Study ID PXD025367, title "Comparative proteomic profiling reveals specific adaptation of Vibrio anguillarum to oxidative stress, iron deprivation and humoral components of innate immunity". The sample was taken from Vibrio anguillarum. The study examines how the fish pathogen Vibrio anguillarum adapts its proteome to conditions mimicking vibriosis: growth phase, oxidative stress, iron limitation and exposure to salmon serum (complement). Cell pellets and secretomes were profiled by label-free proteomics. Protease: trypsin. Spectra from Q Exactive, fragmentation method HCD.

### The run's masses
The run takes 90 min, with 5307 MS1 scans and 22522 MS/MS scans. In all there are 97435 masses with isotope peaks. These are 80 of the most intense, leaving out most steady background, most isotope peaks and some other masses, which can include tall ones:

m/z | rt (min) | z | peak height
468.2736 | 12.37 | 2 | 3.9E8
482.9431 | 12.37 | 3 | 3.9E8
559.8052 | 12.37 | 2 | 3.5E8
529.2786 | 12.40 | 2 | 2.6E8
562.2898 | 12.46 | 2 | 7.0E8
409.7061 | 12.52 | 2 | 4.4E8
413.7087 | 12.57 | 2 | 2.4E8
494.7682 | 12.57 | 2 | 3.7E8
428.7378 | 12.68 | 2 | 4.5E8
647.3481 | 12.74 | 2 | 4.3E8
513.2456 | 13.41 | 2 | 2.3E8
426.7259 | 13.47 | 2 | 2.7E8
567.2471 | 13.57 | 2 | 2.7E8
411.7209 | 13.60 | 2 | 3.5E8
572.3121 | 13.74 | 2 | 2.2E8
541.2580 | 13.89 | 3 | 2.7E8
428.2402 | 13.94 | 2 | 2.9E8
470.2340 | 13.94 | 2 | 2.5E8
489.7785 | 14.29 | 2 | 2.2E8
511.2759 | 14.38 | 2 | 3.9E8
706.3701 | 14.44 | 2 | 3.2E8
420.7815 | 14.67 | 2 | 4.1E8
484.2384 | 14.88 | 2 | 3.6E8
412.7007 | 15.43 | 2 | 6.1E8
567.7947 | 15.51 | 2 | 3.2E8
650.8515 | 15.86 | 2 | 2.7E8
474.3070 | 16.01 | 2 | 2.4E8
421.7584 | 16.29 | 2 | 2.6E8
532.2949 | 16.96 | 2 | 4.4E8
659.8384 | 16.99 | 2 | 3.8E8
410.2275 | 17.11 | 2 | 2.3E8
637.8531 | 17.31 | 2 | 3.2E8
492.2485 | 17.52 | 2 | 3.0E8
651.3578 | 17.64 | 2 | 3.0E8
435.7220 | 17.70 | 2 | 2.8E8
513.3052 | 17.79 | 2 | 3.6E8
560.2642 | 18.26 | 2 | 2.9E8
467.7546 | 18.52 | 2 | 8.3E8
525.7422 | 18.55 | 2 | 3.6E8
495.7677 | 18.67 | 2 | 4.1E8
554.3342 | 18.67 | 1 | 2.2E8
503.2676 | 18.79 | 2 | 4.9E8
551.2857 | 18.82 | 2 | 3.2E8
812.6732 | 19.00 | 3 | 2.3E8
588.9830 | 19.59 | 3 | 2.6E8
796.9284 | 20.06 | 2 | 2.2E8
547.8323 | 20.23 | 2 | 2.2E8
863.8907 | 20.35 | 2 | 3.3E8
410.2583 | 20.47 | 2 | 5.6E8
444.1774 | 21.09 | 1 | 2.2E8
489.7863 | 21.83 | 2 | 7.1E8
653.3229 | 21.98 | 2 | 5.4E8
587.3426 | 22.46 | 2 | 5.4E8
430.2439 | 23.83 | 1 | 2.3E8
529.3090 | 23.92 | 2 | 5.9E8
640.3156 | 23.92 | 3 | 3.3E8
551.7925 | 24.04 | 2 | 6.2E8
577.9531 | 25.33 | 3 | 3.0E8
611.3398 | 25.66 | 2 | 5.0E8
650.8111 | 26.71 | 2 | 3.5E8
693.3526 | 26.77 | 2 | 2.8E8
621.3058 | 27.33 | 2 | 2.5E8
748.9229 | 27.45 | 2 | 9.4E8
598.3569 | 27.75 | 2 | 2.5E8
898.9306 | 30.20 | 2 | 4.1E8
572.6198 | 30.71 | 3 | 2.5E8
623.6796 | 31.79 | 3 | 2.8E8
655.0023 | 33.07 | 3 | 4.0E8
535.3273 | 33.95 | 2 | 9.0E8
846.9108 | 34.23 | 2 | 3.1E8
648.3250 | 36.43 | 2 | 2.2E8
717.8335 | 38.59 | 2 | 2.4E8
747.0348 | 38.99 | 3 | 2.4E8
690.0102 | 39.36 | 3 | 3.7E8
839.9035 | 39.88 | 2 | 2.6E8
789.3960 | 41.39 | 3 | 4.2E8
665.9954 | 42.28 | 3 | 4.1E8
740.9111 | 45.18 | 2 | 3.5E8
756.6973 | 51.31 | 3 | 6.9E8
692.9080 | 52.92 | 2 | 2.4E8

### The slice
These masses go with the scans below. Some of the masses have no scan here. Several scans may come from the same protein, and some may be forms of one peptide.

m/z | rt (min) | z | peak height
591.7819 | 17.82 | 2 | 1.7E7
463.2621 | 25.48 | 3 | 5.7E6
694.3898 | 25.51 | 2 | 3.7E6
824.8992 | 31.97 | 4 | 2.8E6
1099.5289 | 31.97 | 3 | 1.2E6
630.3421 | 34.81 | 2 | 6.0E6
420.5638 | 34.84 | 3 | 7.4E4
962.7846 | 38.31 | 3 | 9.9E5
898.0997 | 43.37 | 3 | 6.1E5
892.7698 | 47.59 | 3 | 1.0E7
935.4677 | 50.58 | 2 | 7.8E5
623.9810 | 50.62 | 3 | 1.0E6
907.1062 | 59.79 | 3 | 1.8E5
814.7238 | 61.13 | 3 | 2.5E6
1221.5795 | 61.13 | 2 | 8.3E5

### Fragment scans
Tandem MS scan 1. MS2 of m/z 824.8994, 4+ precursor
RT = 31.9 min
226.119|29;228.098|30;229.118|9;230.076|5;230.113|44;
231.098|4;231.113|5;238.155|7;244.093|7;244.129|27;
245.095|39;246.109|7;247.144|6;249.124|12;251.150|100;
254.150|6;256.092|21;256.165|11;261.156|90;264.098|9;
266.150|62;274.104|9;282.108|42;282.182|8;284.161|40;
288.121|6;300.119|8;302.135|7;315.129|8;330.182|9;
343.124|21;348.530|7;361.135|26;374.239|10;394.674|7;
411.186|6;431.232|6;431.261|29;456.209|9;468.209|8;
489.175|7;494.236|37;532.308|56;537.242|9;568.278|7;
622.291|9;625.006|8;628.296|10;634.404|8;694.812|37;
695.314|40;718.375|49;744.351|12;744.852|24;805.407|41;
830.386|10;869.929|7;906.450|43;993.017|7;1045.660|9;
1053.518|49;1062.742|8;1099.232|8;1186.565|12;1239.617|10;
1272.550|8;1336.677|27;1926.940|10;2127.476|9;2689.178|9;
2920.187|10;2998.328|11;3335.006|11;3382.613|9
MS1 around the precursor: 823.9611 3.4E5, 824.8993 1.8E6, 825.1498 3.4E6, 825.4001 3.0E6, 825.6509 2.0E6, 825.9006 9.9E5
Fragment matches: 261.156 y_2, 374.239 y_3, 431.261 y_4, 532.308 y_5, 718.375 y_7, 805.407 y_8, 906.450 y_9, 1053.518 y_10, 1239.617 y_12, 1336.677 y_13, 251.150 b_2, 494.236 b_4, 622.291 b_5, 830.386 b_7, 537.242 b_9++, 1186.565 b_10, 694.812 b_12++, 744.351 b_13++, 244.129 y_2-NH3, 568.278 y_11-NH3++, 628.296 b_11-H2O++, 228.098 int(SAS-H2O), 229.118 int(DI), 231.098 int(ET), 231.113 int(FT-H2O), 244.093 int(QD), 246.109 int(SAS), 247.144 int(VF), 249.124 int(FT), 256.092 int(ASD-H2O), 266.150 int(PSV-H2O), 274.104 int(ASD), 282.108 int(SDP-H2O), 284.161 int(PSV), 288.121 int(GET), 300.119 int(SDP), 302.135 int(SDV), 315.129 int(AQD), 361.135 int(SASD), 431.232 int(PSVF), 695.314 b_12++ M+1
Peptide candidates:
  HIQDQHAQDISDVISASDPSVFTSGETGLNK (0.99)
Source protein: TonB-dependent receptor (EAY07_17695, A0AAW4ADP1)

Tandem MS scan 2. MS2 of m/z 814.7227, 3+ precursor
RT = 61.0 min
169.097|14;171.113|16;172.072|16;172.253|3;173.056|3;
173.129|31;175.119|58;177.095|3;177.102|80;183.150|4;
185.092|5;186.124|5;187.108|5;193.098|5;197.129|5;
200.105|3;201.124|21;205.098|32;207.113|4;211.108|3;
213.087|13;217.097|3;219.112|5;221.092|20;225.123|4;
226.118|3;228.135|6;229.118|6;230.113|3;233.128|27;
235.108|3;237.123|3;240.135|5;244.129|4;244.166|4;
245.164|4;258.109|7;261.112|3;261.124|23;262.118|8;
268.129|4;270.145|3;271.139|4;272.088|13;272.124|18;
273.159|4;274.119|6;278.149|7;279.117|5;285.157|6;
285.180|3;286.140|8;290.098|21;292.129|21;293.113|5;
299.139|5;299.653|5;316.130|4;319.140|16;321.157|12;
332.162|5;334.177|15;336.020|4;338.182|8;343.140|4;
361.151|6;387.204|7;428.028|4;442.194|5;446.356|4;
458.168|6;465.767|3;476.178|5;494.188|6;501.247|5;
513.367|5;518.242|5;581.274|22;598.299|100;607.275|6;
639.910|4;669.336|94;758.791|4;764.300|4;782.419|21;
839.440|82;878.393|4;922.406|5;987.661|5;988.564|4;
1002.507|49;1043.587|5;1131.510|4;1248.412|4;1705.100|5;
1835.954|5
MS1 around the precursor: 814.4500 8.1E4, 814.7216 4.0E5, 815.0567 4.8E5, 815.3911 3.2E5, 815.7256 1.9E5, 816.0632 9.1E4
Fragment matches: 175.119 y_1, 338.182 y_2, 501.247 y_3, 598.299 y_4, 299.653 y_4++, 669.336 y_5, 782.419 y_6, 839.440 y_7, 1002.507 y_8, 205.098 b_2, 292.129 b_3, 494.188 b_5, 607.275 b_6, 878.393 b_9, 321.157 y_2-NH3, 581.274 y_4-NH3, 274.119 b_3-H2O, 361.151 b_4-H2O, 476.178 b_5-H2O, 177.102 a_2, 169.097 int(AP), 171.113 int(IG), 172.072 int(NG), 173.056 int(GD), 193.098 int(YG-CO), 201.124 int(DI-CO), 207.113 int(FS-CO), 217.097 int(FS-H2O), 221.092 int(YG), 229.118 int(DI), 233.128 int(PY-CO), 235.108 int(FS), 261.124 int(PY), 262.118 int(FN), 272.088 int(SSD-H2O), 272.124 int(GDV), 279.117 int(MF), 285.157 int(NGL), 286.140 int(DIG), 290.098 int(SSD), 319.140 int(FNG), 332.162 int(APY), 334.177 int(GLY)
Peptide candidates:
  GFSSDIGDVMFNGLYGIAPYYR (0.99)
Source protein: TonB-dependent receptor (EAY07_17695, A0AAW4ADP1)

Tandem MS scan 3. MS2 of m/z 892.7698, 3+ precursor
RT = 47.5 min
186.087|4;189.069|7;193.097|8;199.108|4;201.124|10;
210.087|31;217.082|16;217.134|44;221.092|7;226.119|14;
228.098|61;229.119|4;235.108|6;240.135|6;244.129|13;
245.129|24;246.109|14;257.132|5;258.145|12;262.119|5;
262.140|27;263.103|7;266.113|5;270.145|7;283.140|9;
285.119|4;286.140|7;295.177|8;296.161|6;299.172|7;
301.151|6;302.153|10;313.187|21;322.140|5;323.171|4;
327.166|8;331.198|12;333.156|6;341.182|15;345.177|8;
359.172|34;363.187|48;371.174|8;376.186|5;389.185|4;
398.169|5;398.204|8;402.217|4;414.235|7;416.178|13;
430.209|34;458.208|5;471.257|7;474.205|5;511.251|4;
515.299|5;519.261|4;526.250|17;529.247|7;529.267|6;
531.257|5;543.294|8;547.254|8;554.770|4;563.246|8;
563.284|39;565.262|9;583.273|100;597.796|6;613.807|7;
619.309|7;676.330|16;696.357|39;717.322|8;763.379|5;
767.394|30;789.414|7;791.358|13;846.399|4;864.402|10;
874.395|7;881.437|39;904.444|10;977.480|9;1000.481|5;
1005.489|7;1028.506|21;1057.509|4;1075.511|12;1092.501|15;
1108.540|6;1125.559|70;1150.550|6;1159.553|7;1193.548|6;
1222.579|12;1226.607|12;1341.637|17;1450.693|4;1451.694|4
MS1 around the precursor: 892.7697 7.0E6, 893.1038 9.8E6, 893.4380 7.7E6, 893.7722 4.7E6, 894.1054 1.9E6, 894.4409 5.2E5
Fragment matches: 262.140 y_2, 363.187 y_3, 526.250 y_4, 583.273 y_5, 696.357 y_6, 767.394 y_7, 881.437 y_8, 1028.506 y_9, 1125.559 y_10, 563.284 y_10++, 1226.607 y_11, 613.807 y_11++, 1341.637 y_12, 1159.553 y_21++, 246.109 b_3, 547.254 b_6, 1075.511 b_11, 1222.579 b_12, 1450.693 b_14, 244.129 y_2-H2O, 345.177 y_3-H2O, 565.262 y_5-H2O, 1108.540 y_10-NH3, 554.770 y_10-NH3++, 1150.550 y_21-H2O++, 228.098 b_3-H2O, 341.182 b_4-H2O, 398.204 b_5-H2O, 529.247 b_6-H2O, 1057.509 b_11-H2O, 519.261 a_6, 186.087 int(NA), 189.069 int(GM), 193.097 int(GY-CO), 199.108 int(TP), 201.124 int(SI), 217.082 int(DT), 217.134 int(PF-CO), 221.092 int(GY), 229.119 int(LD), 235.108 int(DF-CO), 240.135 int(SIG-H2O), 245.129 int(PF), 258.145 int(SIG), 262.119 int(FN), 263.103 int(DF), 286.140 int(LGD), 299.172 int(NAI), 301.151 int(GDK), 302.153 int(IGM), 322.140 int(GYT), 333.156 int(FNA), 359.172 int(PFN), 376.186 int(DFL), 389.185 int(SIGM), 414.235 int(LGDK), 416.178 int(GDKD), 430.209 int(PFNA), 543.294 int(PFNAI), 1451.694 b_14 M+1
Peptide candidates:
  ASSIGMLGDKDFLDTPFNAIGYTDK (0.99)
Source protein: TonB-dependent receptor (EAY07_17695, A0AAW4ADP1)

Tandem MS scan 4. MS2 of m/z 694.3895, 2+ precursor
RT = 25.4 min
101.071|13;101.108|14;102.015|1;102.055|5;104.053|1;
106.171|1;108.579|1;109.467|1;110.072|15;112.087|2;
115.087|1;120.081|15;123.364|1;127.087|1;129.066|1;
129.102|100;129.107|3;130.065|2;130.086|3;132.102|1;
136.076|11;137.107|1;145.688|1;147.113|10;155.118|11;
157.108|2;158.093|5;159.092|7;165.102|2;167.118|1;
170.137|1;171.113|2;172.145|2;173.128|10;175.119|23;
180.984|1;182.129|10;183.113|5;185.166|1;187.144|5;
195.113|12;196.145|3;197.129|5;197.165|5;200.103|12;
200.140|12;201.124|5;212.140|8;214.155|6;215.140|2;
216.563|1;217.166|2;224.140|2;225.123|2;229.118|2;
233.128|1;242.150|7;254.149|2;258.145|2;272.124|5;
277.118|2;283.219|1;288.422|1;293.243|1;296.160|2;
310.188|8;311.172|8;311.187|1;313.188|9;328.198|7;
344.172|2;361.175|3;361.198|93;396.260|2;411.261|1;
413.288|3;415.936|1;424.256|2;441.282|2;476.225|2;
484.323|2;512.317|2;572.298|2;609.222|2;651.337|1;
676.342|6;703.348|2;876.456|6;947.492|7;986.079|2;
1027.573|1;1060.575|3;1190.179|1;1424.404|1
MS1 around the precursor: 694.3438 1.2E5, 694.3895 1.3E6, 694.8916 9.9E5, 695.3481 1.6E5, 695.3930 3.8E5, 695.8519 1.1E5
Fragment matches: 175.119 y_1, 361.198 y_2, 476.225 y_3, 676.342 y_5, 876.456 y_7, 947.492 y_8, 1060.575 y_9, 200.140 b_2, 328.198 b_3, 441.282 b_4, 512.317 b_5, 1027.573 b_10, 157.108 y_1-H2O, 158.093 y_1-NH3, 344.172 y_2-NH3, 182.129 b_2-H2O, 183.113 b_2-NH3, 310.188 b_3-H2O, 311.172 b_3-NH3, 424.256 b_4-NH3, 101.108 a_1, 172.145 a_2, 413.288 a_4, 484.323 a_5, 313.188 int(AQL), 101.071 immonium Q, 112.087 immonium R-NH3, 159.092 immonium W
Peptide candidates:
  KAQLASLSLDWR (0.99)
Source protein: TonB-dependent receptor (EAY07_17695, A0AAW4ADP1)

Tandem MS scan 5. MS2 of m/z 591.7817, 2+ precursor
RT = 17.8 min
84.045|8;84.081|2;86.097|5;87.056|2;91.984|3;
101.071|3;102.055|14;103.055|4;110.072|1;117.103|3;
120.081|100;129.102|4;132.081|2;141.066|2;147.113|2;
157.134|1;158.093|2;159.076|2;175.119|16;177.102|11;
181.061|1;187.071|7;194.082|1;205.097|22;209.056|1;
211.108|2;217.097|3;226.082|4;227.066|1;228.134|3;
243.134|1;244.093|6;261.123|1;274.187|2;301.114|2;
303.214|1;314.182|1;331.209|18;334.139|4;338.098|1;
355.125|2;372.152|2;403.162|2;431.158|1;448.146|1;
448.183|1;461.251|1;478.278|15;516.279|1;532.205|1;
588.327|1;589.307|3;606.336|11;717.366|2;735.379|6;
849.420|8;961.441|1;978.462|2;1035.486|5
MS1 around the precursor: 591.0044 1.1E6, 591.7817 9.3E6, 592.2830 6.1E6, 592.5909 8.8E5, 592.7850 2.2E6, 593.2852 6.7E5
Fragment matches: 175.119 y_1, 274.187 y_2, 331.209 y_3, 478.278 y_4, 606.336 y_5, 735.379 y_6, 849.420 y_7, 978.462 y_8, 1035.486 y_9, 205.097 b_2, 334.139 b_3, 448.183 b_4, 158.093 y_1-NH3, 314.182 y_3-NH3, 461.251 y_4-NH3, 589.307 y_5-NH3, 717.366 y_6-H2O, 961.441 y_8-NH3, 431.158 b_4-NH3, 177.102 a_2, 159.076 int(GE-CO), 187.071 int(GE), 226.082 int(EN-H2O), 244.093 int(EN), 301.114 int(GEN), 372.152 int(NEQ), 84.045 immonium E-H2O, 87.056 immonium N, 101.071 immonium Q, 102.055 immonium E, 120.081 immonium F
Peptide candidates:
  FGENEQFGVR (0.99)
Source protein: TonB-dependent receptor (EAY07_17695, A0AAW4ADP1)

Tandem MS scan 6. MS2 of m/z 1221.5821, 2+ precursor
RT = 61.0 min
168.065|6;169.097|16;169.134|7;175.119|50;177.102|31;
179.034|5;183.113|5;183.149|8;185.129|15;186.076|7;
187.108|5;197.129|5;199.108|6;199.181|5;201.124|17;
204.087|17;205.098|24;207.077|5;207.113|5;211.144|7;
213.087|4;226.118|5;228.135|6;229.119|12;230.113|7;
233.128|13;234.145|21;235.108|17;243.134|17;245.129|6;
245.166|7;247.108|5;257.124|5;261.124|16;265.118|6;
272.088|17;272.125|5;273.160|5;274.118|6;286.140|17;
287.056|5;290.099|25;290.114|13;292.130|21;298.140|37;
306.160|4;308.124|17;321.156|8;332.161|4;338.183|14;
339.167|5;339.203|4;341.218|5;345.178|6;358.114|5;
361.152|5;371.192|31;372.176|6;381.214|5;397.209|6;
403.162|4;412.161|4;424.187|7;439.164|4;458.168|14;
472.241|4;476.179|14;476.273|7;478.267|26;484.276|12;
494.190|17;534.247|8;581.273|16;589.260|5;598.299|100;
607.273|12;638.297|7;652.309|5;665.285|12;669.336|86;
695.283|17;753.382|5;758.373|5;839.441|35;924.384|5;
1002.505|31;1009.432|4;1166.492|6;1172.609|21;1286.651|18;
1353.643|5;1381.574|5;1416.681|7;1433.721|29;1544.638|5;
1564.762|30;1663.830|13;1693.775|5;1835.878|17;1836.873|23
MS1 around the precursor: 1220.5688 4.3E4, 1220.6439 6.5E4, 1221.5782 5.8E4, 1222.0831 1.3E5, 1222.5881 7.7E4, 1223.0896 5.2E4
The same neutral mass as scan 2, at another charge and at about the same time. The peaks in common include scan 2's b_5, b_6, y_1, y_2, y_4, y_5, y_7 and y_8.
Fragment matches: 175.119 y_1, 338.183 y_2, 598.299 y_4, 669.336 y_5, 839.441 y_7, 1002.505 y_8, 1172.609 y_10, 1286.651 y_11, 1433.721 y_12, 1564.762 y_13, 1663.830 y_14, 1835.878 y_16, 205.098 b_2, 292.130 b_3, 494.190 b_5, 607.273 b_6, 1009.432 b_10, 321.156 y_2-NH3, 581.273 y_4-NH3, 652.309 y_5-NH3, 274.118 b_3-H2O, 361.152 b_4-H2O, 476.179 b_5-H2O, 589.260 b_6-H2O, 177.102 a_2, 169.097 int(AP), 185.129 int(IA), 201.124 int(DI-CO), 207.113 int(FS-CO), 229.119 int(DI), 233.128 int(PY-CO), 235.108 int(FS), 261.124 int(PY), 272.088 int(SSD-H2O), 272.125 int(GDV), 286.140 int(DIG), 290.099 int(SSD), 332.161 int(APY), 339.203 int(GIAP), 403.162 int(GDVM), 424.187 int(PYY), 1836.873 y_16 M+1
Peptide candidates:
  GFSSDIGDVMFNGLYGIAPYYR (0.99)
Source protein: TonB-dependent receptor (EAY07_17695, A0AAW4ADP1)

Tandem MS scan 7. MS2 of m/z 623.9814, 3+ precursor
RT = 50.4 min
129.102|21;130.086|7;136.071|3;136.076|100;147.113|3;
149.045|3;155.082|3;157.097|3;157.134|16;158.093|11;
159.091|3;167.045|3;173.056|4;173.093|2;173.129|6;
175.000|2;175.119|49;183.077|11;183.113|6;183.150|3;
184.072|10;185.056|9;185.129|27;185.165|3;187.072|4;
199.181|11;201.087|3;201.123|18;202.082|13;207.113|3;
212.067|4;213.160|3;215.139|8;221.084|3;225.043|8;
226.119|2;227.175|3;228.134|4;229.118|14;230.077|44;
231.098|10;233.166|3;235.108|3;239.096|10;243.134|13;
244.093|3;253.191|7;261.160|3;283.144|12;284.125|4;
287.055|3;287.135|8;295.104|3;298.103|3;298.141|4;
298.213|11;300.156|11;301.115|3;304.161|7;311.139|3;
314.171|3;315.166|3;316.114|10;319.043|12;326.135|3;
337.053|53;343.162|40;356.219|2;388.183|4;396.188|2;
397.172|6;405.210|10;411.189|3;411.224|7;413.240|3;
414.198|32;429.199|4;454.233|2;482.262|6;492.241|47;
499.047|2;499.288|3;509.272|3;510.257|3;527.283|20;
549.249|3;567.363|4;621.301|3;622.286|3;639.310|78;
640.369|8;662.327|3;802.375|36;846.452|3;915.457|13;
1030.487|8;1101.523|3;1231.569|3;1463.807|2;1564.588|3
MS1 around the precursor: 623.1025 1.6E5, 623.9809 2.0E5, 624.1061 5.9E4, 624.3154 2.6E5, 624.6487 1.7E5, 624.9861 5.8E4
Fragment matches: 175.119 y_1, 304.161 y_2, 405.210 y_3, 492.241 y_4, 639.310 y_5, 802.375 y_6, 915.457 y_7, 1030.487 y_8, 1101.523 y_9, 230.077 b_2, 343.162 b_3, 414.198 b_4, 527.283 b_5, 640.369 b_6, 158.093 y_1-NH3, 287.135 y_2-NH3, 388.183 y_3-NH3, 621.301 y_5-H2O, 622.286 y_5-NH3, 212.067 b_2-H2O, 326.135 b_3-NH3, 396.188 b_4-H2O, 397.172 b_4-NH3, 509.272 b_5-H2O, 510.257 b_5-NH3, 202.082 a_2, 315.166 a_3, 499.288 a_5, 157.134 int(IA-CO), 173.093 int(EA-CO), 183.077 int(EA-H2O), 185.129 int(IA), 187.072 int(AD), 199.181 int(LI-CO), 201.087 int(EA), 201.123 int(DI-CO), 207.113 int(FS-CO), 215.139 int(IE-CO), 227.175 int(LI), 229.118 int(DI), 231.098 int(TE), 235.108 int(FS), 243.134 int(IE), 283.144 int(YF-CO), 298.103 int(EAD-H2O), 298.213 int(IAL), 300.156 int(DIA), 311.139 int(YF), 314.171 int(IEA), 316.114 int(EAD), 356.219 int(LIE), 413.240 int(DIAL), 429.199 int(IEAD), 136.076 immonium Y
Peptide candidates:
  NDIALIEADLYFSTER (0.99)
Source protein: TonB-dependent receptor (EAY07_17695, A0AAW4ADP1)

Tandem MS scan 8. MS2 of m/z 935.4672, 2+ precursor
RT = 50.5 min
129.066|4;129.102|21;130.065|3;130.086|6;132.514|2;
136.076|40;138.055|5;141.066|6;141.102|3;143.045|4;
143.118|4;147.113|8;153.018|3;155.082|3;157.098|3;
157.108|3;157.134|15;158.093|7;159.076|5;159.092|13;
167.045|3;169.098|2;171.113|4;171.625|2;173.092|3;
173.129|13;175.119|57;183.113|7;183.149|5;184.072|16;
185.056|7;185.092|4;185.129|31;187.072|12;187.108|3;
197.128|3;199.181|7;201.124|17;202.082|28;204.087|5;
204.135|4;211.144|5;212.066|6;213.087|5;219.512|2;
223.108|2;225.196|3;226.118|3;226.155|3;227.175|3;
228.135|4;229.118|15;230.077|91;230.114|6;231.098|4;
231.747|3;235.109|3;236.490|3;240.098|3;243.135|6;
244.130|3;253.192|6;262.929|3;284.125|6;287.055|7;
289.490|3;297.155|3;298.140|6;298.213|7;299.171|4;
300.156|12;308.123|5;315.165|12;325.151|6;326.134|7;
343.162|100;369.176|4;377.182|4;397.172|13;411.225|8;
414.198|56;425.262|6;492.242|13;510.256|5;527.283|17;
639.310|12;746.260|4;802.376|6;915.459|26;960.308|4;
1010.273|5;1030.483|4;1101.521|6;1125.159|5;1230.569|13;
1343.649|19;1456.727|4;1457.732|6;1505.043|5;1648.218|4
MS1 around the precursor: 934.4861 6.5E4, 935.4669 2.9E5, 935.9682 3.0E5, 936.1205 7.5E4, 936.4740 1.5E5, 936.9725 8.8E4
Same neutral mass as scan 7, at another charge and at about the same time. Shared peaks include scan 7's b_5, y_1, y_4, y_5, y_6, y_7, y_8 and y_9.
Fragment matches: 175.119 y_1, 492.242 y_4, 639.310 y_5, 802.376 y_6, 915.459 y_7, 1030.483 y_8, 1101.521 y_9, 1230.569 y_10, 1343.649 y_11, 1456.727 y_12, 230.077 b_2, 343.162 b_3, 414.198 b_4, 527.283 b_5, 157.108 y_1-H2O, 158.093 y_1-NH3, 212.066 b_2-H2O, 325.151 b_3-H2O, 326.134 b_3-NH3, 397.172 b_4-NH3, 510.256 b_5-NH3, 202.082 a_2, 315.165 a_3, 157.134 int(IA-CO), 159.076 int(AD-CO), 185.129 int(IA), 187.072 int(AD), 199.181 int(LI-CO), 201.124 int(DI-CO), 213.087 int(TE-H2O), 227.175 int(LI), 229.118 int(DI), 231.098 int(TE), 235.109 int(FS), 243.135 int(IE), 298.213 int(IAL), 300.156 int(DIA), 136.076 immonium Y, 1457.732 y_12 M+1
Peptide candidates:
  NDIALIEADLYFSTER (0.99)
Source protein: TonB-dependent receptor (EAY07_17695, A0AAW4ADP1)

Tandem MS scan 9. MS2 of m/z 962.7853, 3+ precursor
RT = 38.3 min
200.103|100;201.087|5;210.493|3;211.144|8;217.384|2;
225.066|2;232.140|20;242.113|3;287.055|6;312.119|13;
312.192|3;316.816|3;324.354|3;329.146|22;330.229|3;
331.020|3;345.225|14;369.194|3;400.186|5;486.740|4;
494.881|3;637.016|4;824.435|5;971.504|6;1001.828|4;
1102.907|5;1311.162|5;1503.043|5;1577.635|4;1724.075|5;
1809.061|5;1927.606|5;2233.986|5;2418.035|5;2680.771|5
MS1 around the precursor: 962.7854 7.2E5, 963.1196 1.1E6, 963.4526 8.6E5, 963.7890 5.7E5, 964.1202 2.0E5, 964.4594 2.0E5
Fragment matches: 232.140 y_2, 345.225 y_3, 824.435 y_8, 971.504 y_9, 200.103 b_2, 329.146 b_3, 400.186 b_4, 312.119 b_3-NH3, 201.087 int(EA), 211.144 int(PI), 312.192 int(PIT)
Peptide candidates:
  AQEAPITSFTGTYMSDSQFGGHIDIGR (0.90)
Source protein: TonB-dependent receptor (EAY07_17695, A0AAW4ADP1)

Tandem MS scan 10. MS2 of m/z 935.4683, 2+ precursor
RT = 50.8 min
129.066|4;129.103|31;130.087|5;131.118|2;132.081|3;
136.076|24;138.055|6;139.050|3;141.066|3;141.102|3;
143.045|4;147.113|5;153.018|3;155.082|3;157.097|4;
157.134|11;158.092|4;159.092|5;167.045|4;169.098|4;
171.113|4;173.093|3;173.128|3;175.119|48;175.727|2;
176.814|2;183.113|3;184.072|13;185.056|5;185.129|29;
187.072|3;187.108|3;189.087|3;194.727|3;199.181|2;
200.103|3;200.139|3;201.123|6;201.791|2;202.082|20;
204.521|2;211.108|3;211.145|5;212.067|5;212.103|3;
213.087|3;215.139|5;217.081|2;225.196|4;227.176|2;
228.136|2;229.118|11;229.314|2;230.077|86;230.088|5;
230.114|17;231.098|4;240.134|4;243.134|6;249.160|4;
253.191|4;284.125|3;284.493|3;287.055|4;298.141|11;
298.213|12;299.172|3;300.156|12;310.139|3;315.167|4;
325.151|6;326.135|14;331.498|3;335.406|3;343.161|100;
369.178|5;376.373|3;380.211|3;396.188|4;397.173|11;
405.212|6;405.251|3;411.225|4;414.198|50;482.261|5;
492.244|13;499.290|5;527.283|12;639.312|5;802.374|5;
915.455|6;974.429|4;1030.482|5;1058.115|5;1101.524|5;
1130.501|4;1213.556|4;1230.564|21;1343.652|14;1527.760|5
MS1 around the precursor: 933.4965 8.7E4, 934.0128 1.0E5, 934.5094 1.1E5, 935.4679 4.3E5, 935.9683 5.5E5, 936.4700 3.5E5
The same neutral mass as scan 7, in a different charge state and at about the same time. Recurring here: that scan's y_1, y_3, y_4, y_5, y_6, y_7, y_8 and y_9.
Fragment matches: 175.119 y_1, 405.212 y_3, 492.244 y_4, 639.312 y_5, 802.374 y_6, 915.455 y_7, 1030.482 y_8, 1101.524 y_9, 1230.564 y_10, 1343.652 y_11, 1527.760 y_13, 230.077 b_2, 343.161 b_3, 414.198 b_4, 527.283 b_5, 158.092 y_1-NH3, 212.067 b_2-H2O, 325.151 b_3-H2O, 326.135 b_3-NH3, 396.188 b_4-H2O, 397.173 b_4-NH3, 202.082 a_2, 315.167 a_3, 499.290 a_5, 157.134 int(IA-CO), 185.129 int(IA), 187.072 int(AD), 189.087 int(ST), 199.181 int(LI-CO), 201.123 int(DI-CO), 213.087 int(TE-H2O), 215.139 int(IE-CO), 227.176 int(LI), 229.118 int(DI), 231.098 int(TE), 243.134 int(IE), 298.213 int(IAL), 300.156 int(DIA), 136.076 immonium Y
Peptide candidates:
  NDIALIEADLYFSTER (0.99)
Source protein: TonB-dependent receptor (EAY07_17695, A0AAW4ADP1)

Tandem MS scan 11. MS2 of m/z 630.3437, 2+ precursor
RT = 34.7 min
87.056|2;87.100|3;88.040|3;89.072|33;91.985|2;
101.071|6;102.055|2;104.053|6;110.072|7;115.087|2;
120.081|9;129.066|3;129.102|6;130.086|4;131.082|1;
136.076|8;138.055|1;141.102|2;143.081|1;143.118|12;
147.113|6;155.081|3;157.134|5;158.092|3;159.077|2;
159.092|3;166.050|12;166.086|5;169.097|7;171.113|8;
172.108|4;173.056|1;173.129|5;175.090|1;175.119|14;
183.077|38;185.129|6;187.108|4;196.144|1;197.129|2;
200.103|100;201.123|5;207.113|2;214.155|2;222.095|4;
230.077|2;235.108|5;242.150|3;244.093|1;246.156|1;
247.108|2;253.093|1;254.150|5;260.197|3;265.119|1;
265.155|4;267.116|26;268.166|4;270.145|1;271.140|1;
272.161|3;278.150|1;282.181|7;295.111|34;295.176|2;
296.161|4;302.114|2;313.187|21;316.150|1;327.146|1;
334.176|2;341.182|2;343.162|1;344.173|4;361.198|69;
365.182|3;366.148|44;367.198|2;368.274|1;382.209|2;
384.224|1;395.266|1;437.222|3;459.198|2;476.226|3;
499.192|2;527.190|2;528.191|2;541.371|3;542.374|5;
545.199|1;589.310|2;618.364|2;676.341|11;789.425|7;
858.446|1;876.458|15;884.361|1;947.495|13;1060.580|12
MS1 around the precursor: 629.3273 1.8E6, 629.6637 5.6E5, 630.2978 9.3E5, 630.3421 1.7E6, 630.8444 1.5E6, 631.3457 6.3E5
Against scan 4, the neutral mass is about 128.09 Da lighter. Shared peaks include scan 4's y_1, y_2, y_3, y_5, y_7, y_8 and y_9. Moved by the same mass: scan 4's b_3 to 200.103 (b_2 here), b_4 to 313.187 (b_3 here), b_5 to 384.224 (b_4 here).
Fragment matches: 175.119 y_1, 361.198 y_2, 476.226 y_3, 589.310 y_4, 676.341 y_5, 789.425 y_6, 876.458 y_7, 947.495 y_8, 1060.580 y_9, 200.103 b_2, 313.187 b_3, 384.224 b_4, 158.092 y_1-NH3, 344.173 y_2-NH3, 459.198 y_3-NH3, 858.446 y_7-H2O, 183.077 b_2-NH3, 295.176 b_3-H2O, 296.161 b_3-NH3, 367.198 b_4-NH3, 172.108 a_2, 131.082 int(AS-CO), 157.134 int(LA-CO), 159.077 int(AS), 173.129 int(SL-CO), 185.129 int(LA), 201.123 int(SL), 214.155 int(QL-CO), 242.150 int(QL), 254.150 int(LAS-H2O), 272.161 int(LAS), 302.114 int(DW), 316.150 int(SLD), 88.040 immonium D, 101.071 immonium Q, 159.092 immonium W
Peptide candidates:
  AQLASLSLDWR (0.99)
Source protein: TonB-dependent receptor (EAY07_17695, A0AAW4ADP1)

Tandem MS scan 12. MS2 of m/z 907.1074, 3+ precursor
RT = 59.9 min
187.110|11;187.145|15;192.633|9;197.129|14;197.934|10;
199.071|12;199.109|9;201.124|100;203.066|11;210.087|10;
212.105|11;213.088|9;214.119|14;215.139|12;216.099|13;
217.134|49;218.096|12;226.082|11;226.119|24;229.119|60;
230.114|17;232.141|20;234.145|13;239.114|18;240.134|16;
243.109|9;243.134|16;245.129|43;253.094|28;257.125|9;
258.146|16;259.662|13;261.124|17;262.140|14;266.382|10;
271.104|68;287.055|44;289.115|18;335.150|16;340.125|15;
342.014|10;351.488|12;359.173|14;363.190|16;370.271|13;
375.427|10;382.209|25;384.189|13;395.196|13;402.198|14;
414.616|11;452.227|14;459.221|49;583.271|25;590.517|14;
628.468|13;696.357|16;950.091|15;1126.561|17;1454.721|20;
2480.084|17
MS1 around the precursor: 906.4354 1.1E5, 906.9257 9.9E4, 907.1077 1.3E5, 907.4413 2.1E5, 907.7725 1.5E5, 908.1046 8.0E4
Fragment matches: 262.140 y_2, 363.190 y_3, 583.271 y_5, 696.357 y_6, 1454.721 y_13, 289.115 b_3, 402.198 b_4, 459.221 b_5, 271.104 b_3-H2O, 384.189 b_4-H2O, 261.124 a_3, 240.134 int(SIG-H2O), 258.146 int(SIG), 359.173 int(PFN)
Peptide candidates:
  (carb)-ASSIGMLGDKDFLDTPFNAIGYTDK (0.40)
Source protein: TonB-dependent receptor (EAY07_17695, A0AAW4ADP1), if the peptide is right

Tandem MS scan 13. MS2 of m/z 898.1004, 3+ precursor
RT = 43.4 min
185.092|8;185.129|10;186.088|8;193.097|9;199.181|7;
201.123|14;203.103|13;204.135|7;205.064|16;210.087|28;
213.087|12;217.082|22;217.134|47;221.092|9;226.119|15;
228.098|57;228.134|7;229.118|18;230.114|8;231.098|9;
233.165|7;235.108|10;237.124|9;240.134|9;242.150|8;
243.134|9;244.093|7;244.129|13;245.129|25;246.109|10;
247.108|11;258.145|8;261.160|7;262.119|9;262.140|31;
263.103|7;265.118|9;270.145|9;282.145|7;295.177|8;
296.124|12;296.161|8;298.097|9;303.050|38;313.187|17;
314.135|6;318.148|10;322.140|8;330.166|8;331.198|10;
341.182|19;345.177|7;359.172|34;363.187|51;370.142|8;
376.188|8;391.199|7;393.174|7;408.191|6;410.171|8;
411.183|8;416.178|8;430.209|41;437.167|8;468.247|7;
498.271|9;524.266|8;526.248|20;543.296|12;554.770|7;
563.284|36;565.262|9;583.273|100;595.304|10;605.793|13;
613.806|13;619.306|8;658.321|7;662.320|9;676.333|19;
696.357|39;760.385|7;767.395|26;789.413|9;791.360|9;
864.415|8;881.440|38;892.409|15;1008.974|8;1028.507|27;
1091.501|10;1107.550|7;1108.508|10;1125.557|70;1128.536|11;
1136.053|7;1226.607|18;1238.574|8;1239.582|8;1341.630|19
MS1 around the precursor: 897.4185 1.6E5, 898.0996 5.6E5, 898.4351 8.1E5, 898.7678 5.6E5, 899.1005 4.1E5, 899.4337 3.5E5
Against scan 3, the neutral mass is about 15.99 Da heavier. Shared peaks include scan 3's y_7, y_8, y_9, y_10, y_10++, y_11, y_11++ and y_12. Shifted by that mass: scan 3's b_11 to 1091.501, b_12 to 1238.574.
Fragment matches: 262.140 y_2, 363.187 y_3, 526.248 y_4, 583.273 y_5, 696.357 y_6, 767.395 y_7, 881.440 y_8, 1028.507 y_9, 1125.557 y_10, 563.284 y_10++, 1226.607 y_11, 613.806 y_11++, 1341.630 y_12, 1008.974 y_18++, 246.109 b_3, 676.333 b_7, 1091.501 b_11, 1238.574 b_12, 244.129 y_2-H2O, 345.177 y_3-H2O, 565.262 y_5-H2O, 864.415 y_8-NH3, 1107.550 y_10-H2O, 554.770 y_10-NH3++, 662.320 y_12-H2O++, 228.098 b_3-H2O, 341.182 b_4-H2O, 658.321 b_7-H2O, 185.129 int(AI), 186.088 int(NA), 193.097 int(GY-CO), 201.123 int(SI), 205.064 int(GM(ox)), 217.082 int(DT), 217.134 int(PF-CO), 221.092 int(GY), 229.118 int(LD), 233.165 int(FL-CO), 235.108 int(DF-CO), 237.124 int(YT-CO), 240.134 int(SIG-H2O), 242.150 int(AIG), 245.129 int(PF), 247.108 int(YT-H2O), 258.145 int(SIG), 261.160 int(FL), 262.119 int(FN), 263.103 int(DF), 265.118 int(YT), 296.124 int(DTP-H2O), 314.135 int(DTP), 318.148 int(IGM(ox)), 322.140 int(GYT), 330.166 int(LDT), 359.172 int(PFN), 376.188 int(DFL), 391.199 int(KDF), 416.178 int(GDKD), 430.209 int(PFNA), 437.167 int(GYTD), 543.296 int(PFNAI), 1239.582 b_12 M+1
Peptide candidates:
  ASSIGM(ox)LGDKDFLDTPFNAIGYTDK (0.99)
Source protein: TonB-dependent receptor (EAY07_17695, A0AAW4ADP1)

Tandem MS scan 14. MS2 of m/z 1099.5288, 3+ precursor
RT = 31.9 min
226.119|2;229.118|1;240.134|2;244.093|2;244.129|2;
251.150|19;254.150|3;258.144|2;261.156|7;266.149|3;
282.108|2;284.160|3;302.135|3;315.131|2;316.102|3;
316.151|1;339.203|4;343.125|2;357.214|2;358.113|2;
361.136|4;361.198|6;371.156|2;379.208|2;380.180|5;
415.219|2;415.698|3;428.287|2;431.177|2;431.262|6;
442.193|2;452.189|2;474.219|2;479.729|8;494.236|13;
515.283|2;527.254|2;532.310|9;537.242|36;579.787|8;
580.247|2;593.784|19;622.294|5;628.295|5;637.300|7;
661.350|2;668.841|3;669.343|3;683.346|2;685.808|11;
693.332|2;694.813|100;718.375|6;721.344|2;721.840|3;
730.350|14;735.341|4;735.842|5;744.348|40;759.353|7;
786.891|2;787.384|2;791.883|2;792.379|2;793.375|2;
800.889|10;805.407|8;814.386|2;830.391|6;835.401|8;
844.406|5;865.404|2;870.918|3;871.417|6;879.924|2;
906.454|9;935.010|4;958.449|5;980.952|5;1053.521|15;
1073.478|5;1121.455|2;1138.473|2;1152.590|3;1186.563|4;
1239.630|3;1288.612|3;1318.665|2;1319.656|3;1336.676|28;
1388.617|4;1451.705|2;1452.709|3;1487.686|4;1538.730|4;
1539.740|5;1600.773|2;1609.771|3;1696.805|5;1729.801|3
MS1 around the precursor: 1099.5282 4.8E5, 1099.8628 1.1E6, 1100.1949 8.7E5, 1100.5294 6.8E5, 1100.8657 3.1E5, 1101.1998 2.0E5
The same neutral mass as scan 1, at another charge and at about the same time. Shared peaks include that scan's y_4, y_5, y_7, y_8, y_9, y_10, y_12 and y_13.
Fragment matches: 261.156 y_2, 431.262 y_4, 532.310 y_5, 661.350 y_6, 718.375 y_7, 805.407 y_8, 906.454 y_9, 1053.521 y_10, 1152.590 y_11, 1239.630 y_12, 1336.676 y_13, 668.841 y_13++, 1451.705 y_14, 1538.730 y_15, 1609.771 y_16, 1696.805 y_17, 251.150 b_2, 379.208 b_3, 494.236 b_4, 622.294 b_5, 759.353 b_6, 380.180 b_6++, 830.391 b_7, 415.698 b_7++, 958.449 b_8, 479.729 b_8++, 1073.478 b_9, 537.242 b_9++, 1186.563 b_10, 593.784 b_10++, 637.300 b_11++, 1388.617 b_12, 694.813 b_12++, 1487.686 b_13, 744.348 b_13++, 1600.773 b_14, 800.889 b_14++, 844.406 b_15++, 879.924 b_16++, 980.952 b_18++, 244.129 y_2-NH3, 357.214 y_3-NH3, 515.283 y_5-NH3, 258.144 y_5-NH3++, 1318.665 y_13-H2O, 1319.656 y_13-NH3, 361.198 b_3-H2O, 628.295 b_11-H2O++, 685.808 b_12-H2O++, 735.341 b_13-H2O++, 735.842 b_13-NH3++, 791.883 b_14-H2O++, 792.379 b_14-NH3++, 835.401 b_15-H2O++, 870.918 b_16-H2O++, 871.417 b_16-NH3++, 229.118 int(DI), 244.093 int(QD), 266.149 int(PSV-H2O), 284.160 int(PSV), 302.135 int(SDV), 315.131 int(AQD), 316.151 int(DIS), 361.136 int(SASD), 371.156 int(ASDP), 415.219 int(ISDV), 431.177 int(DISD), 452.189 int(DQHA), 669.343 y_13++ M+1, 1452.709 y_14 M+1, 1539.740 y_15 M+1
Peptide candidates:
  HIQDQHAQDISDVISASDPSVFTSGETGLNK (0.99)
Source protein: TonB-dependent receptor (EAY07_17695, A0AAW4ADP1)

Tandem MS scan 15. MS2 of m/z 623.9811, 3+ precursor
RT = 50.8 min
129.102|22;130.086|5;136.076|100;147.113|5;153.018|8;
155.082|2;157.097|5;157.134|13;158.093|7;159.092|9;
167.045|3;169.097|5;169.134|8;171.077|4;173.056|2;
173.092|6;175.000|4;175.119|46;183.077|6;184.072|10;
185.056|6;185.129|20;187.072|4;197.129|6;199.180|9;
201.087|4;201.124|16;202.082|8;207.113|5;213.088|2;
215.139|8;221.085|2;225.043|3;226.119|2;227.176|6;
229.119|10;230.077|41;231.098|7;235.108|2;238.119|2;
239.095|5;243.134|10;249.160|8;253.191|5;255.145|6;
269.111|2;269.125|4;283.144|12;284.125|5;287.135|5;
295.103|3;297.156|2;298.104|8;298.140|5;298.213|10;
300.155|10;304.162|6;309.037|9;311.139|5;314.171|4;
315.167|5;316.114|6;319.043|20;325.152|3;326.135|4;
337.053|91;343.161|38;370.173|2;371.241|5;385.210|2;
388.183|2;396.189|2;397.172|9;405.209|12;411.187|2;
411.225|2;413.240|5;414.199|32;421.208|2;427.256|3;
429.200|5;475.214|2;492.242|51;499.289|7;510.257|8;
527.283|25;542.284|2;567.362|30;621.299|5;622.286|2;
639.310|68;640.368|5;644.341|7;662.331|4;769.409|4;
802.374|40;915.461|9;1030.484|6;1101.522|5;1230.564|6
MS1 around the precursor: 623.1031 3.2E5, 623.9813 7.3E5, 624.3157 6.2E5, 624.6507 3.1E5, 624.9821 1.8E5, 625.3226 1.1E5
Same neutral mass as scan 10, at another charge and at about the same time. The peaks in common include that scan's y_3, y_4, y_5, y_6, y_7, y_8, y_9 and y_10.
Fragment matches: 175.119 y_1, 304.162 y_2, 405.209 y_3, 492.242 y_4, 639.310 y_5, 802.374 y_6, 915.461 y_7, 1030.484 y_8, 1101.522 y_9, 1230.564 y_10, 230.077 b_2, 343.161 b_3, 414.199 b_4, 527.283 b_5, 640.368 b_6, 769.409 b_7, 158.093 y_1-NH3, 287.135 y_2-NH3, 388.183 y_3-NH3, 475.214 y_4-NH3, 621.299 y_5-H2O, 622.286 y_5-NH3, 325.152 b_3-H2O, 326.135 b_3-NH3, 396.189 b_4-H2O, 397.172 b_4-NH3, 510.257 b_5-NH3, 202.082 a_2, 315.167 a_3, 499.289 a_5, 157.134 int(IA-CO), 173.092 int(EA-CO), 183.077 int(EA-H2O), 185.129 int(IA), 187.072 int(AD), 199.180 int(LI-CO), 201.087 int(EA), 201.124 int(DI-CO), 207.113 int(FS-CO), 213.088 int(TE-H2O), 215.139 int(IE-CO), 227.176 int(LI), 229.119 int(DI), 231.098 int(TE), 235.108 int(FS), 243.134 int(IE), 283.144 int(YF-CO), 298.104 int(EAD-H2O), 298.213 int(IAL), 300.155 int(DIA), 311.139 int(YF), 314.171 int(IEA), 316.114 int(EAD), 413.240 int(DIAL), 427.256 int(ALIE), 429.200 int(IEAD), 136.076 immonium Y
Peptide candidates:
  NDIALIEADLYFSTER (0.99)
Source protein: TonB-dependent receptor (EAY07_17695, A0AAW4ADP1)

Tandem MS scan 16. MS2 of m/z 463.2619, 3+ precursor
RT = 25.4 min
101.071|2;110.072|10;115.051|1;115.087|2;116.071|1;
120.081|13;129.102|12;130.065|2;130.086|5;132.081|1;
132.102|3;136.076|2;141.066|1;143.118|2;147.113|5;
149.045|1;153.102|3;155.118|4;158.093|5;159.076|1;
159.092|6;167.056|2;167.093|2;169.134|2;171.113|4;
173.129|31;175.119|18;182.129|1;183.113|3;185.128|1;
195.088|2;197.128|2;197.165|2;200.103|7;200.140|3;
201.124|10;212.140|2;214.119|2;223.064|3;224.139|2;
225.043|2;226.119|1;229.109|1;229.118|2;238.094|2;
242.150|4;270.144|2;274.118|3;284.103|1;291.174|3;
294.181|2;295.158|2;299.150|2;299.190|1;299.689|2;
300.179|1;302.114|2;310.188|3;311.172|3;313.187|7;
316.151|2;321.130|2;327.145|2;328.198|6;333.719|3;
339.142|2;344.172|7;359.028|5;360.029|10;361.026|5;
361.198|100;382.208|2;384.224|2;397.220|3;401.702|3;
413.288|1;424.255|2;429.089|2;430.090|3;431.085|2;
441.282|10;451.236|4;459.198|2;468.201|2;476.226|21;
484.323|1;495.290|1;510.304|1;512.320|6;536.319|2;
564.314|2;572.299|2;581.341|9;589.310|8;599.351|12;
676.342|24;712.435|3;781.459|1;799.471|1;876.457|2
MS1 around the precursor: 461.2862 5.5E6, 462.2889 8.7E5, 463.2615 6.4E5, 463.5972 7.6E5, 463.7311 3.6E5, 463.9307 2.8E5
Same neutral mass as scan 4, at another charge and at about the same time. Shared peaks include scan 4's b_3, b_4, b_5, y_1, y_2, y_3, y_5 and y_7.
Fragment matches: 175.119 y_1, 361.198 y_2, 476.226 y_3, 589.310 y_4, 295.158 y_4++, 676.342 y_5, 876.457 y_7, 200.140 b_2, 328.198 b_3, 441.282 b_4, 512.320 b_5, 599.351 b_6, 300.179 b_6++, 712.435 b_7, 799.471 b_8, 158.093 y_1-NH3, 344.172 y_2-NH3, 459.198 y_3-NH3, 182.129 b_2-H2O, 183.113 b_2-NH3, 310.188 b_3-H2O, 311.172 b_3-NH3, 424.255 b_4-NH3, 212.140 b_4-H2O++, 495.290 b_5-NH3, 581.341 b_6-H2O, 291.174 b_6-H2O++, 781.459 b_8-H2O, 413.288 a_4, 484.323 a_5, 141.066 int(AS-H2O), 159.076 int(AS), 173.129 int(SL-CO), 185.128 int(LA), 200.103 int(AQ), 201.124 int(SL), 229.118 int(LD), 242.150 int(QL), 274.118 int(DW-CO), 302.114 int(DW), 313.187 int(AQL), 316.151 int(SLD), 384.224 int(AQLA), 101.071 immonium Q, 159.092 immonium W
Peptide candidates:
  KAQLASLSLDWR (0.99)
Source protein: TonB-dependent receptor (EAY07_17695, A0AAW4ADP1)

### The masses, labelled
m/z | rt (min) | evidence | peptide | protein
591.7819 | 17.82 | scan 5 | FGENEQFGVR | TonB-dependent receptor (A0AAW4ADP1)
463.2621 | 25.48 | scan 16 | KAQLASLSLDWR | TonB-dependent receptor (A0AAW4ADP1)
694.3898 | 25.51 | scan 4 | KAQLASLSLDWR | TonB-dependent receptor (A0AAW4ADP1)
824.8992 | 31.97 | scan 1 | HIQDQHAQDISDVISASDPSVFTSGETGLNK | TonB-dependent receptor (A0AAW4ADP1)
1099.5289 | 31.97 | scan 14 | HIQDQHAQDISDVISASDPSVFTSGETGLNK | TonB-dependent receptor (A0AAW4ADP1)
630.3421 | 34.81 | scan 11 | AQLASLSLDWR | TonB-dependent receptor (A0AAW4ADP1)
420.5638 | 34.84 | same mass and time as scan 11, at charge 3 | AQLASLSLDWR | TonB-dependent receptor (A0AAW4ADP1)
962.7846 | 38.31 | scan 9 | AQEAPITSFTGTYMSDSQFGGHIDIGR | TonB-dependent receptor (A0AAW4ADP1)
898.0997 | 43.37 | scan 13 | ASSIGM(ox)LGDKDFLDTPFNAIGYTDK | TonB-dependent receptor (A0AAW4ADP1)
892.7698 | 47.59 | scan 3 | ASSIGMLGDKDFLDTPFNAIGYTDK | TonB-dependent receptor (A0AAW4ADP1)
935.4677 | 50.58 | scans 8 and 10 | NDIALIEADLYFSTER | TonB-dependent receptor (A0AAW4ADP1)
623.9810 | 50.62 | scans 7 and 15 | NDIALIEADLYFSTER | TonB-dependent receptor (A0AAW4ADP1)
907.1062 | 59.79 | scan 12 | (carb)-ASSIGMLGDKDFLDTPFNAIGYTDK (only a guess) | TonB-dependent receptor (A0AAW4ADP1), if the peptide is right
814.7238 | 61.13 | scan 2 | GFSSDIGDVMFNGLYGIAPYYR | TonB-dependent receptor (A0AAW4ADP1)
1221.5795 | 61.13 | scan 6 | GFSSDIGDVMFNGLYGIAPYYR | TonB-dependent receptor (A0AAW4ADP1)

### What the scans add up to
- Scans 1, 2, 3, 4, 5, 6, 7, 8, 9, 10, 11, 13, 14, 15 and 16: 8 peptides of TonB-dependent receptor (EAY07_17695, A0AAW4ADP1). These scans cover residues 69-124, 131-152, 191-217, 219-228 and 246-273 of its 726 residues. Scan 12 may belong here too.